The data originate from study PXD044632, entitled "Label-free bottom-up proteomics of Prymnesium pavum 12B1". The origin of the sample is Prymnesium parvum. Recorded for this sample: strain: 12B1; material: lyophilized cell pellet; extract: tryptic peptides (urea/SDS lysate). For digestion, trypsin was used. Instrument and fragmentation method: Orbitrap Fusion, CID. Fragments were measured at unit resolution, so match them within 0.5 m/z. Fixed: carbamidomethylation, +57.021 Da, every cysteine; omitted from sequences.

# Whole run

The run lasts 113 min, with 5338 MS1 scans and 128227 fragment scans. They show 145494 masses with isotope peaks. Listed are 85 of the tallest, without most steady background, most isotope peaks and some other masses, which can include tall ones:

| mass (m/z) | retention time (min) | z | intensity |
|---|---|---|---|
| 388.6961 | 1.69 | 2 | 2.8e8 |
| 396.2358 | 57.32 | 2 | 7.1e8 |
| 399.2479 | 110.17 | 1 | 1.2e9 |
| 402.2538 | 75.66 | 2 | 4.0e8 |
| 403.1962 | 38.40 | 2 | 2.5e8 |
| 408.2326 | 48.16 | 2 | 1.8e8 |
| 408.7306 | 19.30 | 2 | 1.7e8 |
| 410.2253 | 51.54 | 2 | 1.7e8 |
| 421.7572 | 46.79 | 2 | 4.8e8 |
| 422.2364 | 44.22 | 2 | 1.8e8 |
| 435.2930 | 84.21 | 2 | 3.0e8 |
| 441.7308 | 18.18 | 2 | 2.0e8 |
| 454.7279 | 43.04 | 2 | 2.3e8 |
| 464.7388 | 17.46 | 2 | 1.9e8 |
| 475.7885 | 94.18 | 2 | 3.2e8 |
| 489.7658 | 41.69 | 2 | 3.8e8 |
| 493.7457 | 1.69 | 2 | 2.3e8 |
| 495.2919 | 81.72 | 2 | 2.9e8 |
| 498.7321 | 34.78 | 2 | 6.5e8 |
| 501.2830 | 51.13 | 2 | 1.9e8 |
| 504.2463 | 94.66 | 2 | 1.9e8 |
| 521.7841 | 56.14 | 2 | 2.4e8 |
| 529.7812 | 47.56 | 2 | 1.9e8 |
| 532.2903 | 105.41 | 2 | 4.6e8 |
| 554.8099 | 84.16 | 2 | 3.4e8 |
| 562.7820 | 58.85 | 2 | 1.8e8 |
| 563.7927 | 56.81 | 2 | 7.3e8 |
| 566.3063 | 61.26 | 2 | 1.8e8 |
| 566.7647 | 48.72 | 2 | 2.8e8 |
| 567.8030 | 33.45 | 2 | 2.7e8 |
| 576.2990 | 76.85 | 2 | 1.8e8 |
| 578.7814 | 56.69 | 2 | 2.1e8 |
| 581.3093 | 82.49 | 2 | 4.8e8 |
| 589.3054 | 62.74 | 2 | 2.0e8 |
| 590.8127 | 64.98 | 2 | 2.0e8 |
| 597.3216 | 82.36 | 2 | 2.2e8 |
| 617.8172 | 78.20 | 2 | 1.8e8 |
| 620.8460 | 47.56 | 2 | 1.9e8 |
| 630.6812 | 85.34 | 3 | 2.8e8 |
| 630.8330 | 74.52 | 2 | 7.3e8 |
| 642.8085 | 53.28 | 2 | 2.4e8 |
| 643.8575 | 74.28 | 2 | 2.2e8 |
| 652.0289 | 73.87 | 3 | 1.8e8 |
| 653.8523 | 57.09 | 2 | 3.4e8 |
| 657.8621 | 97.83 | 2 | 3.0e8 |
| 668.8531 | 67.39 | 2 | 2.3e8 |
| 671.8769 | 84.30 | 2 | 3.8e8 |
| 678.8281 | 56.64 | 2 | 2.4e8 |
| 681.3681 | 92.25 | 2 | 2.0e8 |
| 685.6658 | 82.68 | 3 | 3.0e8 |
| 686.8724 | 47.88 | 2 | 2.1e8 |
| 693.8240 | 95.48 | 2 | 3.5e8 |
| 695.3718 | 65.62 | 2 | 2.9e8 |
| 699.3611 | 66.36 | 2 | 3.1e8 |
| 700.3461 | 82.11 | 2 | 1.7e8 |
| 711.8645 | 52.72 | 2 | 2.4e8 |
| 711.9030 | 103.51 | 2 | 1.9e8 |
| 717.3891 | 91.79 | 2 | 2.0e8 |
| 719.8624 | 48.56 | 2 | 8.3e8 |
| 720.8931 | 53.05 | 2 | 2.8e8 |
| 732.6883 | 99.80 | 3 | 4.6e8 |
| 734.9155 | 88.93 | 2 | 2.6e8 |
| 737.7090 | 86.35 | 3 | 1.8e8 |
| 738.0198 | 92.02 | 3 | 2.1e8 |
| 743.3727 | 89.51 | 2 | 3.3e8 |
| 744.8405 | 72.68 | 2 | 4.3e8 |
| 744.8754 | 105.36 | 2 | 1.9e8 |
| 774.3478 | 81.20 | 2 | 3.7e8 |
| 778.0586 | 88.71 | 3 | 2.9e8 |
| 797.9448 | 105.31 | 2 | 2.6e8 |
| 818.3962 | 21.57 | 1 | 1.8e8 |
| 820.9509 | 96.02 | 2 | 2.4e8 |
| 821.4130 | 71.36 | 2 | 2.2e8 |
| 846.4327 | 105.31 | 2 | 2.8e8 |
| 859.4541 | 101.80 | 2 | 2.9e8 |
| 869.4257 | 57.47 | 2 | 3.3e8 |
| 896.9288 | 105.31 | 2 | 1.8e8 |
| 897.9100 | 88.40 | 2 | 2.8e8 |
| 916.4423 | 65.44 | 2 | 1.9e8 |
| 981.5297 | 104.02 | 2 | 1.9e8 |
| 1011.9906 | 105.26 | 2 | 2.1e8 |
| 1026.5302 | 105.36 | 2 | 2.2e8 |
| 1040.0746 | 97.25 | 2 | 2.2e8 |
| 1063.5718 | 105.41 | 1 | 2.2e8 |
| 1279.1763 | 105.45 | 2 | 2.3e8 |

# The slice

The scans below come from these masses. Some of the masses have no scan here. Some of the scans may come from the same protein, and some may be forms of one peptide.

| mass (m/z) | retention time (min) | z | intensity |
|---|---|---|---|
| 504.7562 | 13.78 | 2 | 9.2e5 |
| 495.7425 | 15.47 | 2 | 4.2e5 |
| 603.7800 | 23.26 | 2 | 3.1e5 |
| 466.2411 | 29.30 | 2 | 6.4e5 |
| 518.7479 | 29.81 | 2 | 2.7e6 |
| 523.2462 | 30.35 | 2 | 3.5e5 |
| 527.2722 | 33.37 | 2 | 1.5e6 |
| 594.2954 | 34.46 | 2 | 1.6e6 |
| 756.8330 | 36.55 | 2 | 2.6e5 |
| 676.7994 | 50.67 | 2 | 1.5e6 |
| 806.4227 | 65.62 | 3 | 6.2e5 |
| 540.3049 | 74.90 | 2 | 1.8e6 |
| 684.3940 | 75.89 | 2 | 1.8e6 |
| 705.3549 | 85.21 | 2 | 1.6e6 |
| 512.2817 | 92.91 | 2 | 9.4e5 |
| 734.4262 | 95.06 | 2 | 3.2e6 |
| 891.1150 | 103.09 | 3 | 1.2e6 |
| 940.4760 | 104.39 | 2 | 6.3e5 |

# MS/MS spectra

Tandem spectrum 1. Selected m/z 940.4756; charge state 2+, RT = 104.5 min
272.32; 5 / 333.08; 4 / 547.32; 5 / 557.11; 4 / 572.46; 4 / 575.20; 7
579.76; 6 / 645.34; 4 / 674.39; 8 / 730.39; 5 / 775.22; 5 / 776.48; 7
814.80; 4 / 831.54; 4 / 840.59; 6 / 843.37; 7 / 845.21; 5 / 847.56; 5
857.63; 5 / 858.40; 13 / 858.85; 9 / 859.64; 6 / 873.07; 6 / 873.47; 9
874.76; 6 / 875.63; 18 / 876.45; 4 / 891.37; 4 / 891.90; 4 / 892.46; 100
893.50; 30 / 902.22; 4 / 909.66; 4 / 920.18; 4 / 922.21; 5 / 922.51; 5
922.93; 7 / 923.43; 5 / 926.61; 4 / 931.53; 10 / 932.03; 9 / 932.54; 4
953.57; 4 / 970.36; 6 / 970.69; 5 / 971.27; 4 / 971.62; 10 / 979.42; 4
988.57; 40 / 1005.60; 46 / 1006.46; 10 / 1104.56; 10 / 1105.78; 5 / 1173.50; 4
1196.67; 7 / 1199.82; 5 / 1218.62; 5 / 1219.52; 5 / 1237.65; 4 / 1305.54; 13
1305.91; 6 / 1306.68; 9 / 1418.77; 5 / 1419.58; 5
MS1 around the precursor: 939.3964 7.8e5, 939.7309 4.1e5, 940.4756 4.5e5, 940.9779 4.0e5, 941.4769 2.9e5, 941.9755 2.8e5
Marked peaks: y7 892.46 | y8 +L 1005.60 | y9 +V 1104.56 | y10 +N 1218.62 | y11 +S 1305.54 | y12 +L 1418.77 | b6 575.20 | b8 +SN 776.48 | b9 +V 875.63 | b10 +L 988.57 | b9-H2O 857.63 | b9-NH3 858.40 | b10-H2O 970.69 | b10-NH3 971.62 | a6 547.32 | a9 847.56 | prec-H2O++ 931.53 | b9 isotope 876.45 | y7 isotope 893.50 | y8 isotope 1006.46 | y12 isotope 1419.58
Ranking:
#1 LGAGYLSNVLPSEFEQR, probability 0.90

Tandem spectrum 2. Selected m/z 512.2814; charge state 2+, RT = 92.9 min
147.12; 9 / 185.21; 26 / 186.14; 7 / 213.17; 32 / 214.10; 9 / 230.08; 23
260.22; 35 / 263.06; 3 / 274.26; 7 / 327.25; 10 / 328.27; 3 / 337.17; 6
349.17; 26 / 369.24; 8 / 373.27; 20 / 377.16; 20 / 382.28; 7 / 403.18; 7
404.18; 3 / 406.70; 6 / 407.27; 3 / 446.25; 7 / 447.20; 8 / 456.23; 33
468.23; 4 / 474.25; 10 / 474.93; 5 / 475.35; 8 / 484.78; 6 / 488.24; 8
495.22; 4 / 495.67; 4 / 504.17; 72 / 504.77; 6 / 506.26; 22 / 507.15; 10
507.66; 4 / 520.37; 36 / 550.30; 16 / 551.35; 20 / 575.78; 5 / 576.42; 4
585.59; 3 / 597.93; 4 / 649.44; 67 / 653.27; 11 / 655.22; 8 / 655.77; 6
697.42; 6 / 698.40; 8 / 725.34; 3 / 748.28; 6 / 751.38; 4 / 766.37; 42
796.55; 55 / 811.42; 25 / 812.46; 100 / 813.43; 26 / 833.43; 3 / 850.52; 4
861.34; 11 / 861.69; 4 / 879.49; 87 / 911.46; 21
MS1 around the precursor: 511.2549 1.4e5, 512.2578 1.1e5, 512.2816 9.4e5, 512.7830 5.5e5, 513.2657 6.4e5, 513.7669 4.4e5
Marked peaks: y2 +VR 274.26 | y3 +E 403.18 | y4 +F 550.30 | y5 +F 697.42 | y5++ 349.17 | y6 +N 811.42 | b2 +LV 213.17 | b3 +N 327.25 | b4 +F 474.25 | a2 185.21 | a4 446.25 | b4-H2O or y7++ 456.23 | prec-NH3++ 504.17
Ranking:
#1 LVNFFEVR, probability 0.99

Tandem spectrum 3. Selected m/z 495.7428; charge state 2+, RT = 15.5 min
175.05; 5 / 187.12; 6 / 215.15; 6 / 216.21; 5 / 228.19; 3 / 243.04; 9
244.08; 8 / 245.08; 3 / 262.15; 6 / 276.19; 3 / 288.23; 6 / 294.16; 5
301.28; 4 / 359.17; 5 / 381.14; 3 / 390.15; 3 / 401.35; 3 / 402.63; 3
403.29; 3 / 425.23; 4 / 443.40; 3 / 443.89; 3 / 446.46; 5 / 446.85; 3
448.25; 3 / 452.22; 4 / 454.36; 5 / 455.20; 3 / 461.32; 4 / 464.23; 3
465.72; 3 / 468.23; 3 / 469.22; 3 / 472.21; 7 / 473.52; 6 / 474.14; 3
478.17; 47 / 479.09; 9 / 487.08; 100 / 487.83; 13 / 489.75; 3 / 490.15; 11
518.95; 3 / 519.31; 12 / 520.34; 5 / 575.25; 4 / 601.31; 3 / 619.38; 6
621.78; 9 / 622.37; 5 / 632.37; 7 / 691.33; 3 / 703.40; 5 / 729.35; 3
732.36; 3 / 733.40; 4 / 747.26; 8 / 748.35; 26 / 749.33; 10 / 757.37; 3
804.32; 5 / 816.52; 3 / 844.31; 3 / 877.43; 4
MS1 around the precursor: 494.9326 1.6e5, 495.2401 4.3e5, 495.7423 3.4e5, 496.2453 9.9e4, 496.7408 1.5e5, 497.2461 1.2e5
Marked peaks: y1 +R 175.05 | y2 +S 262.15 | y3 +Q 390.15 | y4 +E 519.31 | y5 +I 632.37 | y6 +T 733.40 | y7 +A 804.32 | b2 +GE 187.12 | b4 +AT 359.17 | b5 +I 472.21 | b6 +E 601.31 | b7 +Q 729.35 | b8 +S 816.52 | prec-H2O++ 487.08 | y4 isotope 520.34
Ranking:
#1 GEATIEQSR, probability 0.99

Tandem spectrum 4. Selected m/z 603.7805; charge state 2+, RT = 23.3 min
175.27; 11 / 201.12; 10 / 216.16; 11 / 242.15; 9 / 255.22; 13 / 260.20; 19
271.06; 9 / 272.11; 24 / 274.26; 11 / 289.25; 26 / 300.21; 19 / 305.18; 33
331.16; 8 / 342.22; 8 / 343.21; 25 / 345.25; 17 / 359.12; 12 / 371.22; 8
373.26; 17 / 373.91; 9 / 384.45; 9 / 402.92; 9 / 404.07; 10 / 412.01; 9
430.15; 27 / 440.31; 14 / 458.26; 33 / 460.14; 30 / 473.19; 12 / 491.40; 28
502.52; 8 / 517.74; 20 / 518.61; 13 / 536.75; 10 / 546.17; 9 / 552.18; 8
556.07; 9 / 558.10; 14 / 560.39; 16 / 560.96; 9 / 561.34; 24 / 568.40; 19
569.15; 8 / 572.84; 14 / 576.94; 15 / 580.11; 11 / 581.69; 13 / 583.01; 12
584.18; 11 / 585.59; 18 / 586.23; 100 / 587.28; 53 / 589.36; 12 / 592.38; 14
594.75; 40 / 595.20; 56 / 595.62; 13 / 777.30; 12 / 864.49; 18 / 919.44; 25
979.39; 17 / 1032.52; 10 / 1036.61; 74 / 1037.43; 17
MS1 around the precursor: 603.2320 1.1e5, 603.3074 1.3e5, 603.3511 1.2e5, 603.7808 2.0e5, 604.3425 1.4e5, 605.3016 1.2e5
Marked peaks: y1 +R 175.27 | y2 +V 274.26 | y3 +A 345.25 | y5 +DE 589.36 | y7 +ST 777.30 | y8 +S 864.49 | y9 +D 979.39 | y10 +G 1036.61 | y11++ +V 568.40 | b4 343.21 | b5 +S 430.15 | b11 1032.52 | prec-H2O++ 595.20 | y10 isotope 1037.43
Ranking:
#1 AVGDSSTDEAVR, probability 0.99

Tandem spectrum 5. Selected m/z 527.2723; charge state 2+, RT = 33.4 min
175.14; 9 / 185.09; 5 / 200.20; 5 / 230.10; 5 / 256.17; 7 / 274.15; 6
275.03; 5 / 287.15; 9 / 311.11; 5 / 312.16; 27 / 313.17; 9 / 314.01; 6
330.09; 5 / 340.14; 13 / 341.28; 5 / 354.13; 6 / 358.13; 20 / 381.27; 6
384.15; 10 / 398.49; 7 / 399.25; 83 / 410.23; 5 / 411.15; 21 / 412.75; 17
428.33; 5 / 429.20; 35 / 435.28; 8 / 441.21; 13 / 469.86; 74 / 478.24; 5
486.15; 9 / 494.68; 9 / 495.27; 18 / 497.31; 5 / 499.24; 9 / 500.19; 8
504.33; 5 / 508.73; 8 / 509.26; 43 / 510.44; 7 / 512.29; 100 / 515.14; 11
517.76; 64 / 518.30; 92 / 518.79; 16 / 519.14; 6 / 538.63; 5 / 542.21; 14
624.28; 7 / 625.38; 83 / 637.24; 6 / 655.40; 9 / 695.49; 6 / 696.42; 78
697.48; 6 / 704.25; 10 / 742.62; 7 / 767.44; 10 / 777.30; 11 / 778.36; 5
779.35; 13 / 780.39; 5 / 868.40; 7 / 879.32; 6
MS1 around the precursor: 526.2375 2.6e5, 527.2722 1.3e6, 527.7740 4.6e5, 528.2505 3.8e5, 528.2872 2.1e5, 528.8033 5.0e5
Marked peaks: y1 +R 175.14 | y2 +H 312.16 | y3 +S 399.25 | y4 +L 512.29 | y5 +L 625.38 | y6 +A 696.42 | y7 +A 767.44 | y7++ 384.15 | y8++ +G 412.75 | y9++ +G 441.21 | y10++ +G 469.86 | b3 +DGG 230.10 | b4 +G 287.15 | b5 +A 358.13 | b6 +A 429.20 | b7 +L 542.21 | b8 +L 655.40 | b10 +SH 879.32 | y3-H2O 381.27 | y4-NH3 495.27 | b5-H2O 340.14 | b6-H2O 411.15 | b8-H2O 637.24 | a5 330.09 | prec-H2O++ 518.30 | y6 isotope 697.48
Ranking:
#1 DGGGAALLSHR, probability 0.99

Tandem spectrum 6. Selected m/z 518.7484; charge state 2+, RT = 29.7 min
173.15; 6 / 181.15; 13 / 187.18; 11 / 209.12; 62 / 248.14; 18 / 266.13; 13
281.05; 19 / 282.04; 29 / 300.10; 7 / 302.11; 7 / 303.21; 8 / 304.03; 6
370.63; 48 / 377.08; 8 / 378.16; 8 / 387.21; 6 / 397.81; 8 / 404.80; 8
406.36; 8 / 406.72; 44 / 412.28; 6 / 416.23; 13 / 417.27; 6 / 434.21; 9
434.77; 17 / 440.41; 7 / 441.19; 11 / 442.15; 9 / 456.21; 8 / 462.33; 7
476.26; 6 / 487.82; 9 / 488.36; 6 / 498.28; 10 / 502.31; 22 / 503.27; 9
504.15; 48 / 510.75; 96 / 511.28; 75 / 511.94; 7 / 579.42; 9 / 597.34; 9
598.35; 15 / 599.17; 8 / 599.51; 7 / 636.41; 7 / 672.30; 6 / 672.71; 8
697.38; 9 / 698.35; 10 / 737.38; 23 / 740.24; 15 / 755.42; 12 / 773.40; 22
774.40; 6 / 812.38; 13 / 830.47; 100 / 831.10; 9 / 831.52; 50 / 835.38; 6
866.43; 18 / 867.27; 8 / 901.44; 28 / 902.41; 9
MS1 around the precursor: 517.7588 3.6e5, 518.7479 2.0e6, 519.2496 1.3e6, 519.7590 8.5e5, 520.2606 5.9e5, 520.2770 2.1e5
Marked peaks: no assignments
Ranking: unidentified

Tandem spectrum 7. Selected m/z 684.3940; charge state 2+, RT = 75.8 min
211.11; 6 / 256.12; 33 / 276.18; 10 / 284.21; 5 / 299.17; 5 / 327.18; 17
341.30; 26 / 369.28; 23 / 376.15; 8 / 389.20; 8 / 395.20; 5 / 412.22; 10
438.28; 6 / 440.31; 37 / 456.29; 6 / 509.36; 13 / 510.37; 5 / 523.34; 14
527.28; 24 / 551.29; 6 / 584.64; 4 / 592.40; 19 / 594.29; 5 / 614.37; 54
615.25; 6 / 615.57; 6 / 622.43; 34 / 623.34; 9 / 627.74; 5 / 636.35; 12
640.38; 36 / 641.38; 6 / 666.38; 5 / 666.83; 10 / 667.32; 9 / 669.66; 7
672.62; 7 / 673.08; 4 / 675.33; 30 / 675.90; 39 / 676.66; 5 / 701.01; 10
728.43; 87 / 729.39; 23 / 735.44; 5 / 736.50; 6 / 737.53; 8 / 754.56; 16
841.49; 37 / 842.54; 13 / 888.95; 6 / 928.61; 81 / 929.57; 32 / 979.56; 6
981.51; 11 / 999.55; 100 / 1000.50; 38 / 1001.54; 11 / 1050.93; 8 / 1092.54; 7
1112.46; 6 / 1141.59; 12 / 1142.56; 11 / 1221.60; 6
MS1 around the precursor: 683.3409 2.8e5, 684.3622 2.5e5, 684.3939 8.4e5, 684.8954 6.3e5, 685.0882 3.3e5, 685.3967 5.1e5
Marked peaks: y2 +EK 276.18 | y3 +L 389.20 | y5 +PQ 614.37 | y6 +N 728.43 | y7 +I 841.49 | y8 +S 928.61 | y9 +A 999.55 | y11++ +AI 592.40 | b3 +LAA 256.12 | b4 +I 369.28 | b5 +A 440.31 | b6 +S 527.28 | b7 +I 640.38 | b8 +N 754.56 | b10 +PQ 979.56 | b11 +L 1092.54 | b12 +E 1221.60 | y9-H2O 981.51 | b6-H2O 509.36 | b7-H2O 622.43 | b8-H2O 736.50 | b8-NH3 737.53 | a4 341.30 | a5 or y7-H2O++ 412.22 | prec-H2O++ 675.33 | b6-H2O isotope 510.37 | y5 isotope 615.25 | b7-H2O isotope 623.34 | b7 isotope 641.38 | y6 isotope 729.39 | y7 isotope 842.54 | y8 isotope 929.57 | y9 isotope 1000.50
Ranking:
#1 LAAIASINPQLEK, probability 0.99

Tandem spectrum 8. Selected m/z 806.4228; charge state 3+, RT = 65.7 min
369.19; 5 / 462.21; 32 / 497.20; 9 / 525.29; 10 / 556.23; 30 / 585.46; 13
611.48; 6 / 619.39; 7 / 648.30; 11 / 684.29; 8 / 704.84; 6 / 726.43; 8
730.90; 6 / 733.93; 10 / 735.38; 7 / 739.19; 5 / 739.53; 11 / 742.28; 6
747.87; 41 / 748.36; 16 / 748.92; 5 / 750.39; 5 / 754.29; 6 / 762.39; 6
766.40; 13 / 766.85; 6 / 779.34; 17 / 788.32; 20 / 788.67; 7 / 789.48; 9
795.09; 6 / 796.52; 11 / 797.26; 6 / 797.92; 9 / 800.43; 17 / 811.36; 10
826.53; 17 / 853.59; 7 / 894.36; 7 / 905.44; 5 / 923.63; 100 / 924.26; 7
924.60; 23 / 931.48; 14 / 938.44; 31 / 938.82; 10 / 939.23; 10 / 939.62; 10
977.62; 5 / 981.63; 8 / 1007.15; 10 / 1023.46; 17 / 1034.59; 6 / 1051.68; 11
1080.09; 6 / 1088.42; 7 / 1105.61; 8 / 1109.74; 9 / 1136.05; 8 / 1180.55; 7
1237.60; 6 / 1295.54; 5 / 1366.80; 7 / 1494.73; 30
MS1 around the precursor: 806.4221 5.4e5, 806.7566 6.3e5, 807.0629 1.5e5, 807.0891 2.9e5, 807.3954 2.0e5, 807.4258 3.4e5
Marked peaks: y5 585.46 | y8 +PGS 826.53 | y9 +P 923.63 | y9++ 462.21 | y10 +Q 1051.68 | y11 +E 1180.55 | y17++ 931.48 | b5 556.23 | b7 +PL 766.40 | b8 +S 853.59 | b9 +Q 981.63 | b10 +Q 1109.74 | b11 +Q 1237.60 | b11++ 619.39 | b12 +E 1366.80 | b12++ 684.29 | b13 +Q 1494.73 | b13++ 747.87 | b14++ +P 796.52 | y9-H2O 905.44 | y10-NH3 1034.59 | b21++ or y21-H2O++ 1136.05 | prec-H2O+++ 800.43
Ranking:
#1 KLNEAPLSQQQEQPPGSPVELK, probability 0.99

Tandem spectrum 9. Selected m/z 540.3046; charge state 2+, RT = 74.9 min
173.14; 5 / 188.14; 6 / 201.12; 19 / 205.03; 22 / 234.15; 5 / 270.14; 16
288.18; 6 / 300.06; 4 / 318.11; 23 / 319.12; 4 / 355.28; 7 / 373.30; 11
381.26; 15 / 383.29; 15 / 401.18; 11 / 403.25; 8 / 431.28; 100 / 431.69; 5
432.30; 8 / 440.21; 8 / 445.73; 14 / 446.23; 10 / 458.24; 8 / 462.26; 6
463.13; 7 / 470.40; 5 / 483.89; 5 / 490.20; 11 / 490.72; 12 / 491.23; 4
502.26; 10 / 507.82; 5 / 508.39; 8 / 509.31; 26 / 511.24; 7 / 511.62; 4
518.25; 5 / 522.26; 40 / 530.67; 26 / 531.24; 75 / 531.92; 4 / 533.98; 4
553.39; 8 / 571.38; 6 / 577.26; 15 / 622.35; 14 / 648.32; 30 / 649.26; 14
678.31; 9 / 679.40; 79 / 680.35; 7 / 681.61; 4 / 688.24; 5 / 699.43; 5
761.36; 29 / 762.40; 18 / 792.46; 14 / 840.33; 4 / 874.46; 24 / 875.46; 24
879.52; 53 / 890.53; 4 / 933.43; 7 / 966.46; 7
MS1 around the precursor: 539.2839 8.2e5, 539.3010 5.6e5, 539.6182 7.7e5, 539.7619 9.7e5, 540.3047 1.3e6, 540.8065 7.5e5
Marked peaks: y2 +SK 234.15 | y3 +F 381.26 | y4 +Q 509.31 | y5 +I 622.35 | y6 +G 679.40 | y7 +L 792.46 | y8 +S 879.52 | y9 +S 966.46 | y9++ 483.89 | b2 +LS 201.12 | b3 +S 288.18 | b4 +L 401.18 | b5 +G 458.24 | b6 +I 571.38 | b7 +Q 699.43 | b9 +FS 933.43 | y8-H2O++ 431.28 | b3-H2O 270.14 | b4-H2O 383.29 | b6-H2O 553.39 | a2 173.14 | a4 373.30 | prec-H2O++ 531.24 | y6 isotope 680.35
Ranking:
#1 LSSLGIQFSK, probability 0.99

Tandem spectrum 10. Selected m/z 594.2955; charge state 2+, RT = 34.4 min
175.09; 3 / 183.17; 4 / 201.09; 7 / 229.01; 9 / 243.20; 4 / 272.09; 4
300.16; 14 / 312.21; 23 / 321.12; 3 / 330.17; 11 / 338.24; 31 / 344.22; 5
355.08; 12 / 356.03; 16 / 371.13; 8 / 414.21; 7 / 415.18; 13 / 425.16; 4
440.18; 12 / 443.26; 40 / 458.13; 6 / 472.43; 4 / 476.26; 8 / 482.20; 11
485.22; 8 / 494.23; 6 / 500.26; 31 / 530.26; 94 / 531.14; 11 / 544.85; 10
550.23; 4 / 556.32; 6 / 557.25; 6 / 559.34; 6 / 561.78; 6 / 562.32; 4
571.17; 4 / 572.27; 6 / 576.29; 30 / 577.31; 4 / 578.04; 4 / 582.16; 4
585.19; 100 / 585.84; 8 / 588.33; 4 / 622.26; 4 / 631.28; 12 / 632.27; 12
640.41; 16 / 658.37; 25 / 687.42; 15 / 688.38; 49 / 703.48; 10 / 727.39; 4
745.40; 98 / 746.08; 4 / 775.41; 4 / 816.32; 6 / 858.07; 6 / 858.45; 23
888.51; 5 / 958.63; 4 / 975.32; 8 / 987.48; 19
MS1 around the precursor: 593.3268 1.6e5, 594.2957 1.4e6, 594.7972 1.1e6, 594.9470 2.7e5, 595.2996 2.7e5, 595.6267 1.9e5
Marked peaks: y1 +R 175.09 | y4 +PEE 530.26 | y5 +T 631.28 | y6 +G 688.38 | y7 +G 745.40 | y8 +L 858.45 | y9 +E 987.48 | y9++ 494.23 | y10++ +T 544.85 | b2 +VT 201.09 | b3 +E 330.17 | b4 +L 443.26 | b5 +G 500.26 | b6 +G 557.25 | b7 +T 658.37 | y9-H2O++ 485.22 | b2-H2O 183.17 | b3-H2O 312.21 | b4-H2O 425.16 | b5-H2O 482.20 | b7-H2O 640.41 | y3-H2O or a4 415.18 | prec-H2O++ 585.19 | y4 isotope 531.14
Ranking:
#1 VTELGGTPEER, probability 0.99

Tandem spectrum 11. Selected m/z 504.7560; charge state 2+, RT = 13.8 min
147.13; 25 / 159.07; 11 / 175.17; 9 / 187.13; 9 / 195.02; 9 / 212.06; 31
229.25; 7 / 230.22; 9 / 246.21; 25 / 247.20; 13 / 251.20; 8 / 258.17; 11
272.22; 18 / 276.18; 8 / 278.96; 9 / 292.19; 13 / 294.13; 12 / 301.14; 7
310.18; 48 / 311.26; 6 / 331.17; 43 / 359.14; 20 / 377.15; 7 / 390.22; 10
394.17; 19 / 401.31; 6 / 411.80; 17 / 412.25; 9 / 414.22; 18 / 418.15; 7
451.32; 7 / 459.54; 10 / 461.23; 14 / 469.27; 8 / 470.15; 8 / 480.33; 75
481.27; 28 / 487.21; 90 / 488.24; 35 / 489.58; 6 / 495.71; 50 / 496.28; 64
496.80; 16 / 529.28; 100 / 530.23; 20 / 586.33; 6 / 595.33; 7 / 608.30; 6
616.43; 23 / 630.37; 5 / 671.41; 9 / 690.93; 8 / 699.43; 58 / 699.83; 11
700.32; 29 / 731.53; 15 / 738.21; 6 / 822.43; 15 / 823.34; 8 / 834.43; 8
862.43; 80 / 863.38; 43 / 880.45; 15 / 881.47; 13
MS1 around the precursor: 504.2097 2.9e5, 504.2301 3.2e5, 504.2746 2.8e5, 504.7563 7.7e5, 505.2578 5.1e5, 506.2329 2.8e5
Marked peaks: y1 +K 147.13 | y2 +Y 310.18 | y4 +GL 480.33 | y5 +D 595.33 | b3 +RQE 414.22 | b4 +D 529.28 | b5 +G 586.33 | b6 +L 699.43 | b7 +Y 862.43 | y2-H2O 292.19 | a6 671.41 | y7-H2O or a7 834.43 | prec-H2O++ 495.71 | y4 isotope 481.27 | b4 isotope 530.23 | b7 isotope 863.38
Ranking:
#1 RQEDGLYK, probability 0.95

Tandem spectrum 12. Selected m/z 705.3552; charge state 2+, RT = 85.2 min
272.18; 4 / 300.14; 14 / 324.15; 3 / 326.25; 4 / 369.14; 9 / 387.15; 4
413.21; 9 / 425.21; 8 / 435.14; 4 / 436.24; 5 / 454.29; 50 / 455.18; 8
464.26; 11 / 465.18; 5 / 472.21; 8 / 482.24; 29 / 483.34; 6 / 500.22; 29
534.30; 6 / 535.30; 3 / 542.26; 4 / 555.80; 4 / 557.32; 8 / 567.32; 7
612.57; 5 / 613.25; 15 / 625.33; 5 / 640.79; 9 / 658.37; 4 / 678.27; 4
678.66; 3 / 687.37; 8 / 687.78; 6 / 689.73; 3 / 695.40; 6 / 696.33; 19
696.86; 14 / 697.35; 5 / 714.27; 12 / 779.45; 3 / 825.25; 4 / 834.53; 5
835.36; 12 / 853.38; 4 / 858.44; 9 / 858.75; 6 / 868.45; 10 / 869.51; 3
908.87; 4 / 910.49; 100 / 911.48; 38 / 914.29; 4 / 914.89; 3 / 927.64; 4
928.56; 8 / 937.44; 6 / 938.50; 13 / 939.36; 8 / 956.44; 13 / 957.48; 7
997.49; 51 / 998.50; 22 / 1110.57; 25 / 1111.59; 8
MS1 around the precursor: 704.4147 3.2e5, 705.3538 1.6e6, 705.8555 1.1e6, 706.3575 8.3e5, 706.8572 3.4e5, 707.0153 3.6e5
Marked peaks: y3 +SYR 425.21 | y5 +GM 613.25 | y6 +T 714.27 | y8 +PV 910.49 | y9 +S 997.49 | y10 +L 1110.57 | y10++ 555.80 | y12++ +GI 640.79 | b3 +EGI 300.14 | b4 +L 413.21 | b5 +S 500.22 | b5-H2O 482.24 | b7-H2O 678.27 | b8-H2O 779.45 | a3 272.18 | a5 472.21 | b5-H2O isotope 483.34 | y8 isotope 911.48 | y9 isotope 998.50 | y10 isotope 1111.59
Ranking:
#1 EGILSPVTGMSYR, probability 0.98

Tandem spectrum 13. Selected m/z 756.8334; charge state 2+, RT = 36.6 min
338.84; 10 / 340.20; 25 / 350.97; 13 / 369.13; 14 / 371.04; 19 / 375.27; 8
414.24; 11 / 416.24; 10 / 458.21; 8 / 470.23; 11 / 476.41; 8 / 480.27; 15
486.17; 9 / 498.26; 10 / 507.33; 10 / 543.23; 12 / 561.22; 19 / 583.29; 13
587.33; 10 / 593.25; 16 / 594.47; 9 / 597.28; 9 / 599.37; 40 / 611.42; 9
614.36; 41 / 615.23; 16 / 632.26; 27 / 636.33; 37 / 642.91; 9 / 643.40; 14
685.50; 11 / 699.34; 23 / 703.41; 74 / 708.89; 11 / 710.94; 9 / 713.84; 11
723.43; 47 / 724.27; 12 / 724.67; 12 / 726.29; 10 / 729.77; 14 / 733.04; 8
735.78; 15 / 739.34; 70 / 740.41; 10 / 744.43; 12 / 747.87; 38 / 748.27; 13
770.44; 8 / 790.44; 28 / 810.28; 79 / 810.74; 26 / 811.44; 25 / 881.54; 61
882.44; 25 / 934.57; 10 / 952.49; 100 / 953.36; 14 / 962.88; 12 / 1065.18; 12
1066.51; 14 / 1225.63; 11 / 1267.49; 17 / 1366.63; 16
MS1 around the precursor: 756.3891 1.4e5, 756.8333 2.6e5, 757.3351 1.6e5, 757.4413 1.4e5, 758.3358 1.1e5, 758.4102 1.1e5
Marked peaks: y3 +EVK 375.27 | y4 +T 476.41 | y5 +C 636.33 | y6 +S 723.43 | y7 +S 810.28 | y8 +A 881.54 | y9 +A 952.49 | y11 +CI 1225.63 | b5 561.22 | b6 +A 632.26 | b7 +A 703.41 | b8 +S 790.44 | b12 1267.49 | b13 +V 1366.63 | b5-H2O 543.23 | b6-H2O 614.36 | b7-H2O 685.50 | prec-H2O++ 747.87 | b6-H2O isotope 615.23 | y6 isotope 724.27 | y8 isotope 882.44 | y9 isotope 953.36
Ranking:
#1 ASECIAASSCTEVK, probability 0.99

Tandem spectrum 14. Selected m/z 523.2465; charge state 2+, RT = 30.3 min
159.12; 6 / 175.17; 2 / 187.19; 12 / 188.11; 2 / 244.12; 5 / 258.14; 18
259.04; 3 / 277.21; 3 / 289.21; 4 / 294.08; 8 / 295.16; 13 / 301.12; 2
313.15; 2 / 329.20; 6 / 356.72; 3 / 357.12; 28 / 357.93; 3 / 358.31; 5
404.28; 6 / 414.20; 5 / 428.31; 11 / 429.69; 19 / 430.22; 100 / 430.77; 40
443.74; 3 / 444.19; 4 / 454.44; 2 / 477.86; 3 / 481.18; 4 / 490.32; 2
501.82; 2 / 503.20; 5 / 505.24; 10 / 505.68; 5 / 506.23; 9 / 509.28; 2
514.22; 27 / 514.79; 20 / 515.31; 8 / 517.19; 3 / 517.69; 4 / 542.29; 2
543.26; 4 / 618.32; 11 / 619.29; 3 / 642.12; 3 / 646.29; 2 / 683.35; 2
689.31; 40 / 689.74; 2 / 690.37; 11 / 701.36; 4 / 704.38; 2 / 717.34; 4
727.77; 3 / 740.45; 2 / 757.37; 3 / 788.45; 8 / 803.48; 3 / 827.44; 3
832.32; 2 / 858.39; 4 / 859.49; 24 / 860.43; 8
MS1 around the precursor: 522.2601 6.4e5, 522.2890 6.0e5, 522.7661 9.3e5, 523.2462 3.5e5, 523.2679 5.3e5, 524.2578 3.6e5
Marked peaks: y1 +R 175.17 | y3 +GG 289.21 | y4 +D 404.28 | y6 +DV 618.32 | y7 +A 689.31 | y8 +V 788.45 | y9 +A 859.49 | y9++ 430.22 | b2 +DA 187.19 | b3 +A 258.14 | b4 +V 357.12 | b5 +A 428.31 | b6 +D 543.26 | b8 +VD 757.37 | a2 159.12 | a4 329.20 | prec-H2O++ 514.22 | b4 isotope 357.93 | y6 isotope 619.29 | y9 isotope 860.43
Ranking:
#1 DAAVADVDGGR, probability 0.99

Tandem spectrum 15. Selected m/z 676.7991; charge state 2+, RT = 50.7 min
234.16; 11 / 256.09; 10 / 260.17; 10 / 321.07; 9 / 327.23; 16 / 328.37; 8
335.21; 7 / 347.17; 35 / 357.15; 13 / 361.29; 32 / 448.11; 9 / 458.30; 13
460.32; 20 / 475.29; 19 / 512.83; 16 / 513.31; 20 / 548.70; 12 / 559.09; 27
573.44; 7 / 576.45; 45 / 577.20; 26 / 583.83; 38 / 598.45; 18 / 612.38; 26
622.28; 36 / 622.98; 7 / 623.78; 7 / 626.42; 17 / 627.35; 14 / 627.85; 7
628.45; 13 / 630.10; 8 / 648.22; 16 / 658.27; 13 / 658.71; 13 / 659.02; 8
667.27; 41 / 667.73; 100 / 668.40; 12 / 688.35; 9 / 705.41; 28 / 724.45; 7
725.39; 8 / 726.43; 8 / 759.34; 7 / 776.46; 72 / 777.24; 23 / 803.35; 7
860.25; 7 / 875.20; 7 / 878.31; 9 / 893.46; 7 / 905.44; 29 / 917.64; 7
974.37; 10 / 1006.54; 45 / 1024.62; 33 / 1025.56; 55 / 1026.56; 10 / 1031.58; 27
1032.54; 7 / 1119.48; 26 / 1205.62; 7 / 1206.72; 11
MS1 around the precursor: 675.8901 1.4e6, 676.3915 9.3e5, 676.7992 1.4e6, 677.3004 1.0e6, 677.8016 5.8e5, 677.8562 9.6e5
Marked peaks: y2 +SK 234.16 | y4 +QL 475.29 | y5 +T 576.45 | y6 +E 705.41 | y7 +A 776.46 | y8 +E 905.44 | y9 +T 1006.54 | y10++ +C 583.83 | b4 448.11 | b5 +E 577.20 | b6 +A 648.22 | b8 +ET 878.31 | b10 +QL 1119.48 | y4-NH3 458.30 | y6-NH3 688.35 | b8-H2O 860.25 | b3 or y3 347.17 | prec-H2O++ 667.73
Ranking:
#1 DACTEAETQLSK, probability 0.99

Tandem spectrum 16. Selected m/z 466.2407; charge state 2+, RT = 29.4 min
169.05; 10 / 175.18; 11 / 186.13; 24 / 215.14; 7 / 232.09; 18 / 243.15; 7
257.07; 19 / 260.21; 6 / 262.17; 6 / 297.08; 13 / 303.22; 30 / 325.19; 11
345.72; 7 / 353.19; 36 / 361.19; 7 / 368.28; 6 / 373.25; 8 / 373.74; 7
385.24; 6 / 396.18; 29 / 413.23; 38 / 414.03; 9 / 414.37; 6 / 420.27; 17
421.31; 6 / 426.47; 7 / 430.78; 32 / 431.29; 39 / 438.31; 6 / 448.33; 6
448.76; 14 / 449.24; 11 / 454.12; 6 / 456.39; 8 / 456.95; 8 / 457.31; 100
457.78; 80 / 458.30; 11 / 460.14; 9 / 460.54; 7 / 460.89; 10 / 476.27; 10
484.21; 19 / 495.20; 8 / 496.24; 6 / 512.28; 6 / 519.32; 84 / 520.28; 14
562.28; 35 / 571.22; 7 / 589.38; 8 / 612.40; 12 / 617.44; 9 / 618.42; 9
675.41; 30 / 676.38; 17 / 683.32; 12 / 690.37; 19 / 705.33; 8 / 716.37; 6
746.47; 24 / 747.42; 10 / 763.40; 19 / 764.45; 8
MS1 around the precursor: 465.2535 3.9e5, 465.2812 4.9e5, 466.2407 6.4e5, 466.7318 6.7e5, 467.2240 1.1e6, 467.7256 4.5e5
Marked peaks: y1 +R 175.18 | y3 +NM 420.27 | y4 +V 519.32 | y4++ 260.21 | y5 +V 618.42 | y6 +G 675.41 | y7 +A 746.47 | y7++ 373.74 | y8++ +N 430.78 | b2 +AN 186.13 | b3 +A 257.07 | b5 +GV 413.23 | b6 +V 512.28 | b2-NH3 169.05 | b4-NH3 297.08 | b5-NH3 396.18 | b6-NH3 495.20 | a5 385.24 | prec-H2O++ 457.31 | b5 isotope 414.03 | y3 isotope 421.31 | y4 isotope 520.28 | y6 isotope 676.38 | y7 isotope 747.42
Ranking:
#1 ANAGVVNMR, probability 0.95

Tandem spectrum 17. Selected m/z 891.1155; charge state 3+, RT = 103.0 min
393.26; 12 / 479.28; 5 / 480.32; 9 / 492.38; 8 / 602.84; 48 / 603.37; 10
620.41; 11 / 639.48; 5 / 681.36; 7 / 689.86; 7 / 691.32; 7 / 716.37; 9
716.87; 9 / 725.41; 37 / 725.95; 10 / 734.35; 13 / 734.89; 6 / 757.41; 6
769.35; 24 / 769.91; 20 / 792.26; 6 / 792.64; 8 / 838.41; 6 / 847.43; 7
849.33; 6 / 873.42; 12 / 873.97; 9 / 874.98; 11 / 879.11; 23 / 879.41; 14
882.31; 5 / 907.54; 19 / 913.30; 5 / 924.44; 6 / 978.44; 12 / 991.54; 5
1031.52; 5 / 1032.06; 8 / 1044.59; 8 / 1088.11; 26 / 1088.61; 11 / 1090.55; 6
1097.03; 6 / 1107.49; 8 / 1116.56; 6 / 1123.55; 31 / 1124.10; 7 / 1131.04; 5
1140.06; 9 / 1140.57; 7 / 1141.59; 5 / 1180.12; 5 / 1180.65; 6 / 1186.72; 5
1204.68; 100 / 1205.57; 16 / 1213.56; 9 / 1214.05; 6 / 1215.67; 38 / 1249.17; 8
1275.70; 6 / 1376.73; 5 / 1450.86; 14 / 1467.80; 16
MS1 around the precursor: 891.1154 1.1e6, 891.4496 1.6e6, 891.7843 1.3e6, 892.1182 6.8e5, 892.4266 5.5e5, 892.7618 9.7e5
Marked peaks: y3 +FAR 393.26 | y4 +V 492.38 | y5 +Q 620.41 | y8 +DTA 907.54 | y9 +A 978.44 | y10 +E 1107.49 | y11 +P 1204.68 | y11++ 602.84 | y12 +A 1275.70 | y13 +T 1376.73 | y14++ +H 757.41 | y19++ 1044.59 | y20++ +S 1088.11 | y21++ +A 1123.55 | y22++ +L 1180.12 | y23++ +A 1215.67 | b14 1467.80 | b14++ 734.35 | b16++ +PE 847.43 | b22++ 1140.06 | b23++ +F 1213.56 | b24++ +A 1249.17 | y11-H2O 1186.72 | b5-H2O 479.28 | b5-NH3 480.32 | b12-H2O++ 639.48 | b13-H2O++ 689.86 | b17-H2O++ 873.97 | b14-H2O++ or y20+++ 725.41 | y11 isotope 1205.57
Ranking:
#1 QIALASFDQAIHTAPEADTAQVFAR, probability 0.99

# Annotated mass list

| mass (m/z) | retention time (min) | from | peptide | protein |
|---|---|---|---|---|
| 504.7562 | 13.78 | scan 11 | RQEDGLYK | Peptidase M3A/M3B catalytic domain-containing protein (A0AB34JGU1) |
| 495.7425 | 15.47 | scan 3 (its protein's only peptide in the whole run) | GEATIEQSR | Thiaminase-2/PQQC domain-containing protein (A0AB34IX39) (rests on one peptide) |
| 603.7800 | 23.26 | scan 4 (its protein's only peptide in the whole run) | AVGDSSTDEAVR | Cytochrome b561 domain-containing protein (A0AB34JHQ5) (rests on one peptide) |
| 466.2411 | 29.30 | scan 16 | ANAGVVNMR | Peptidase M3A/M3B catalytic domain-containing protein (A0AB34JGU1) |
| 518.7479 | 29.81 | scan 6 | no label | - |
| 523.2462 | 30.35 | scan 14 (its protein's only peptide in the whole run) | DAAVADVDGGR | Uncharacterized protein (A0AB34IA15) (rests on one peptide) |
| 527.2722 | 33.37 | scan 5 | DGGGAALLSHR | Peptidase M3A/M3B catalytic domain-containing protein (A0AB34JGU1) |
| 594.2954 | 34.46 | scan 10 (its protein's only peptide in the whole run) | VTELGGTPEER | Response regulatory domain-containing protein (A0AB34IPE8) (rests on one peptide) |
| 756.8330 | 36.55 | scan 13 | ASECIAASSCTEVK | TIL domain-containing protein (A0AB34ID15) |
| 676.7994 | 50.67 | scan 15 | DACTEAETQLSK | Peptidase M3A/M3B catalytic domain-containing protein (A0AB34JGU1) |
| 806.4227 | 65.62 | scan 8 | KLNEAPLSQQQEQPPGSPVELK | Uncharacterized protein (A0AB34JPW7) |
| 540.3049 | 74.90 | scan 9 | LSSLGIQFSK | Peptidase M3A/M3B catalytic domain-containing protein (A0AB34JGU1) |
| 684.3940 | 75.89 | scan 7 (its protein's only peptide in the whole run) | LAAIASINPQLEK | Uncharacterized protein (A0AB34JFT6) (rests on one peptide) |
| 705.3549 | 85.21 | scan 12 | EGILSPVTGMSYR | Peptidase M3A/M3B catalytic domain-containing protein (A0AB34JGU1) |
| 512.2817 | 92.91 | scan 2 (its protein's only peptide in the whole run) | LVNFFEVR | HCNGP-like protein (A0AB34JMV8) (rests on one peptide) |
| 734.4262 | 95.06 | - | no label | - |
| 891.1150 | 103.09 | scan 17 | QIALASFDQAIHTAPEADTAQVFAR | Peptidase M3A/M3B catalytic domain-containing protein (A0AB34JGU1) |
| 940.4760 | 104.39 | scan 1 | LGAGYLSNVLPSEFEQR | L-arabinokinase (A0AB34J1L4) |

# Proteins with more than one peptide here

- Scans 5, 9, 11, 12, 15, 16 and 17: 7 peptides of Peptidase M3A/M3B catalytic domain-containing protein (AB1Y20_023478, A0AB34JGU1). These scans cover residues 132-143, 207-216, 244-251, 488-498, 577-610 and 662-674 of its 711 residues.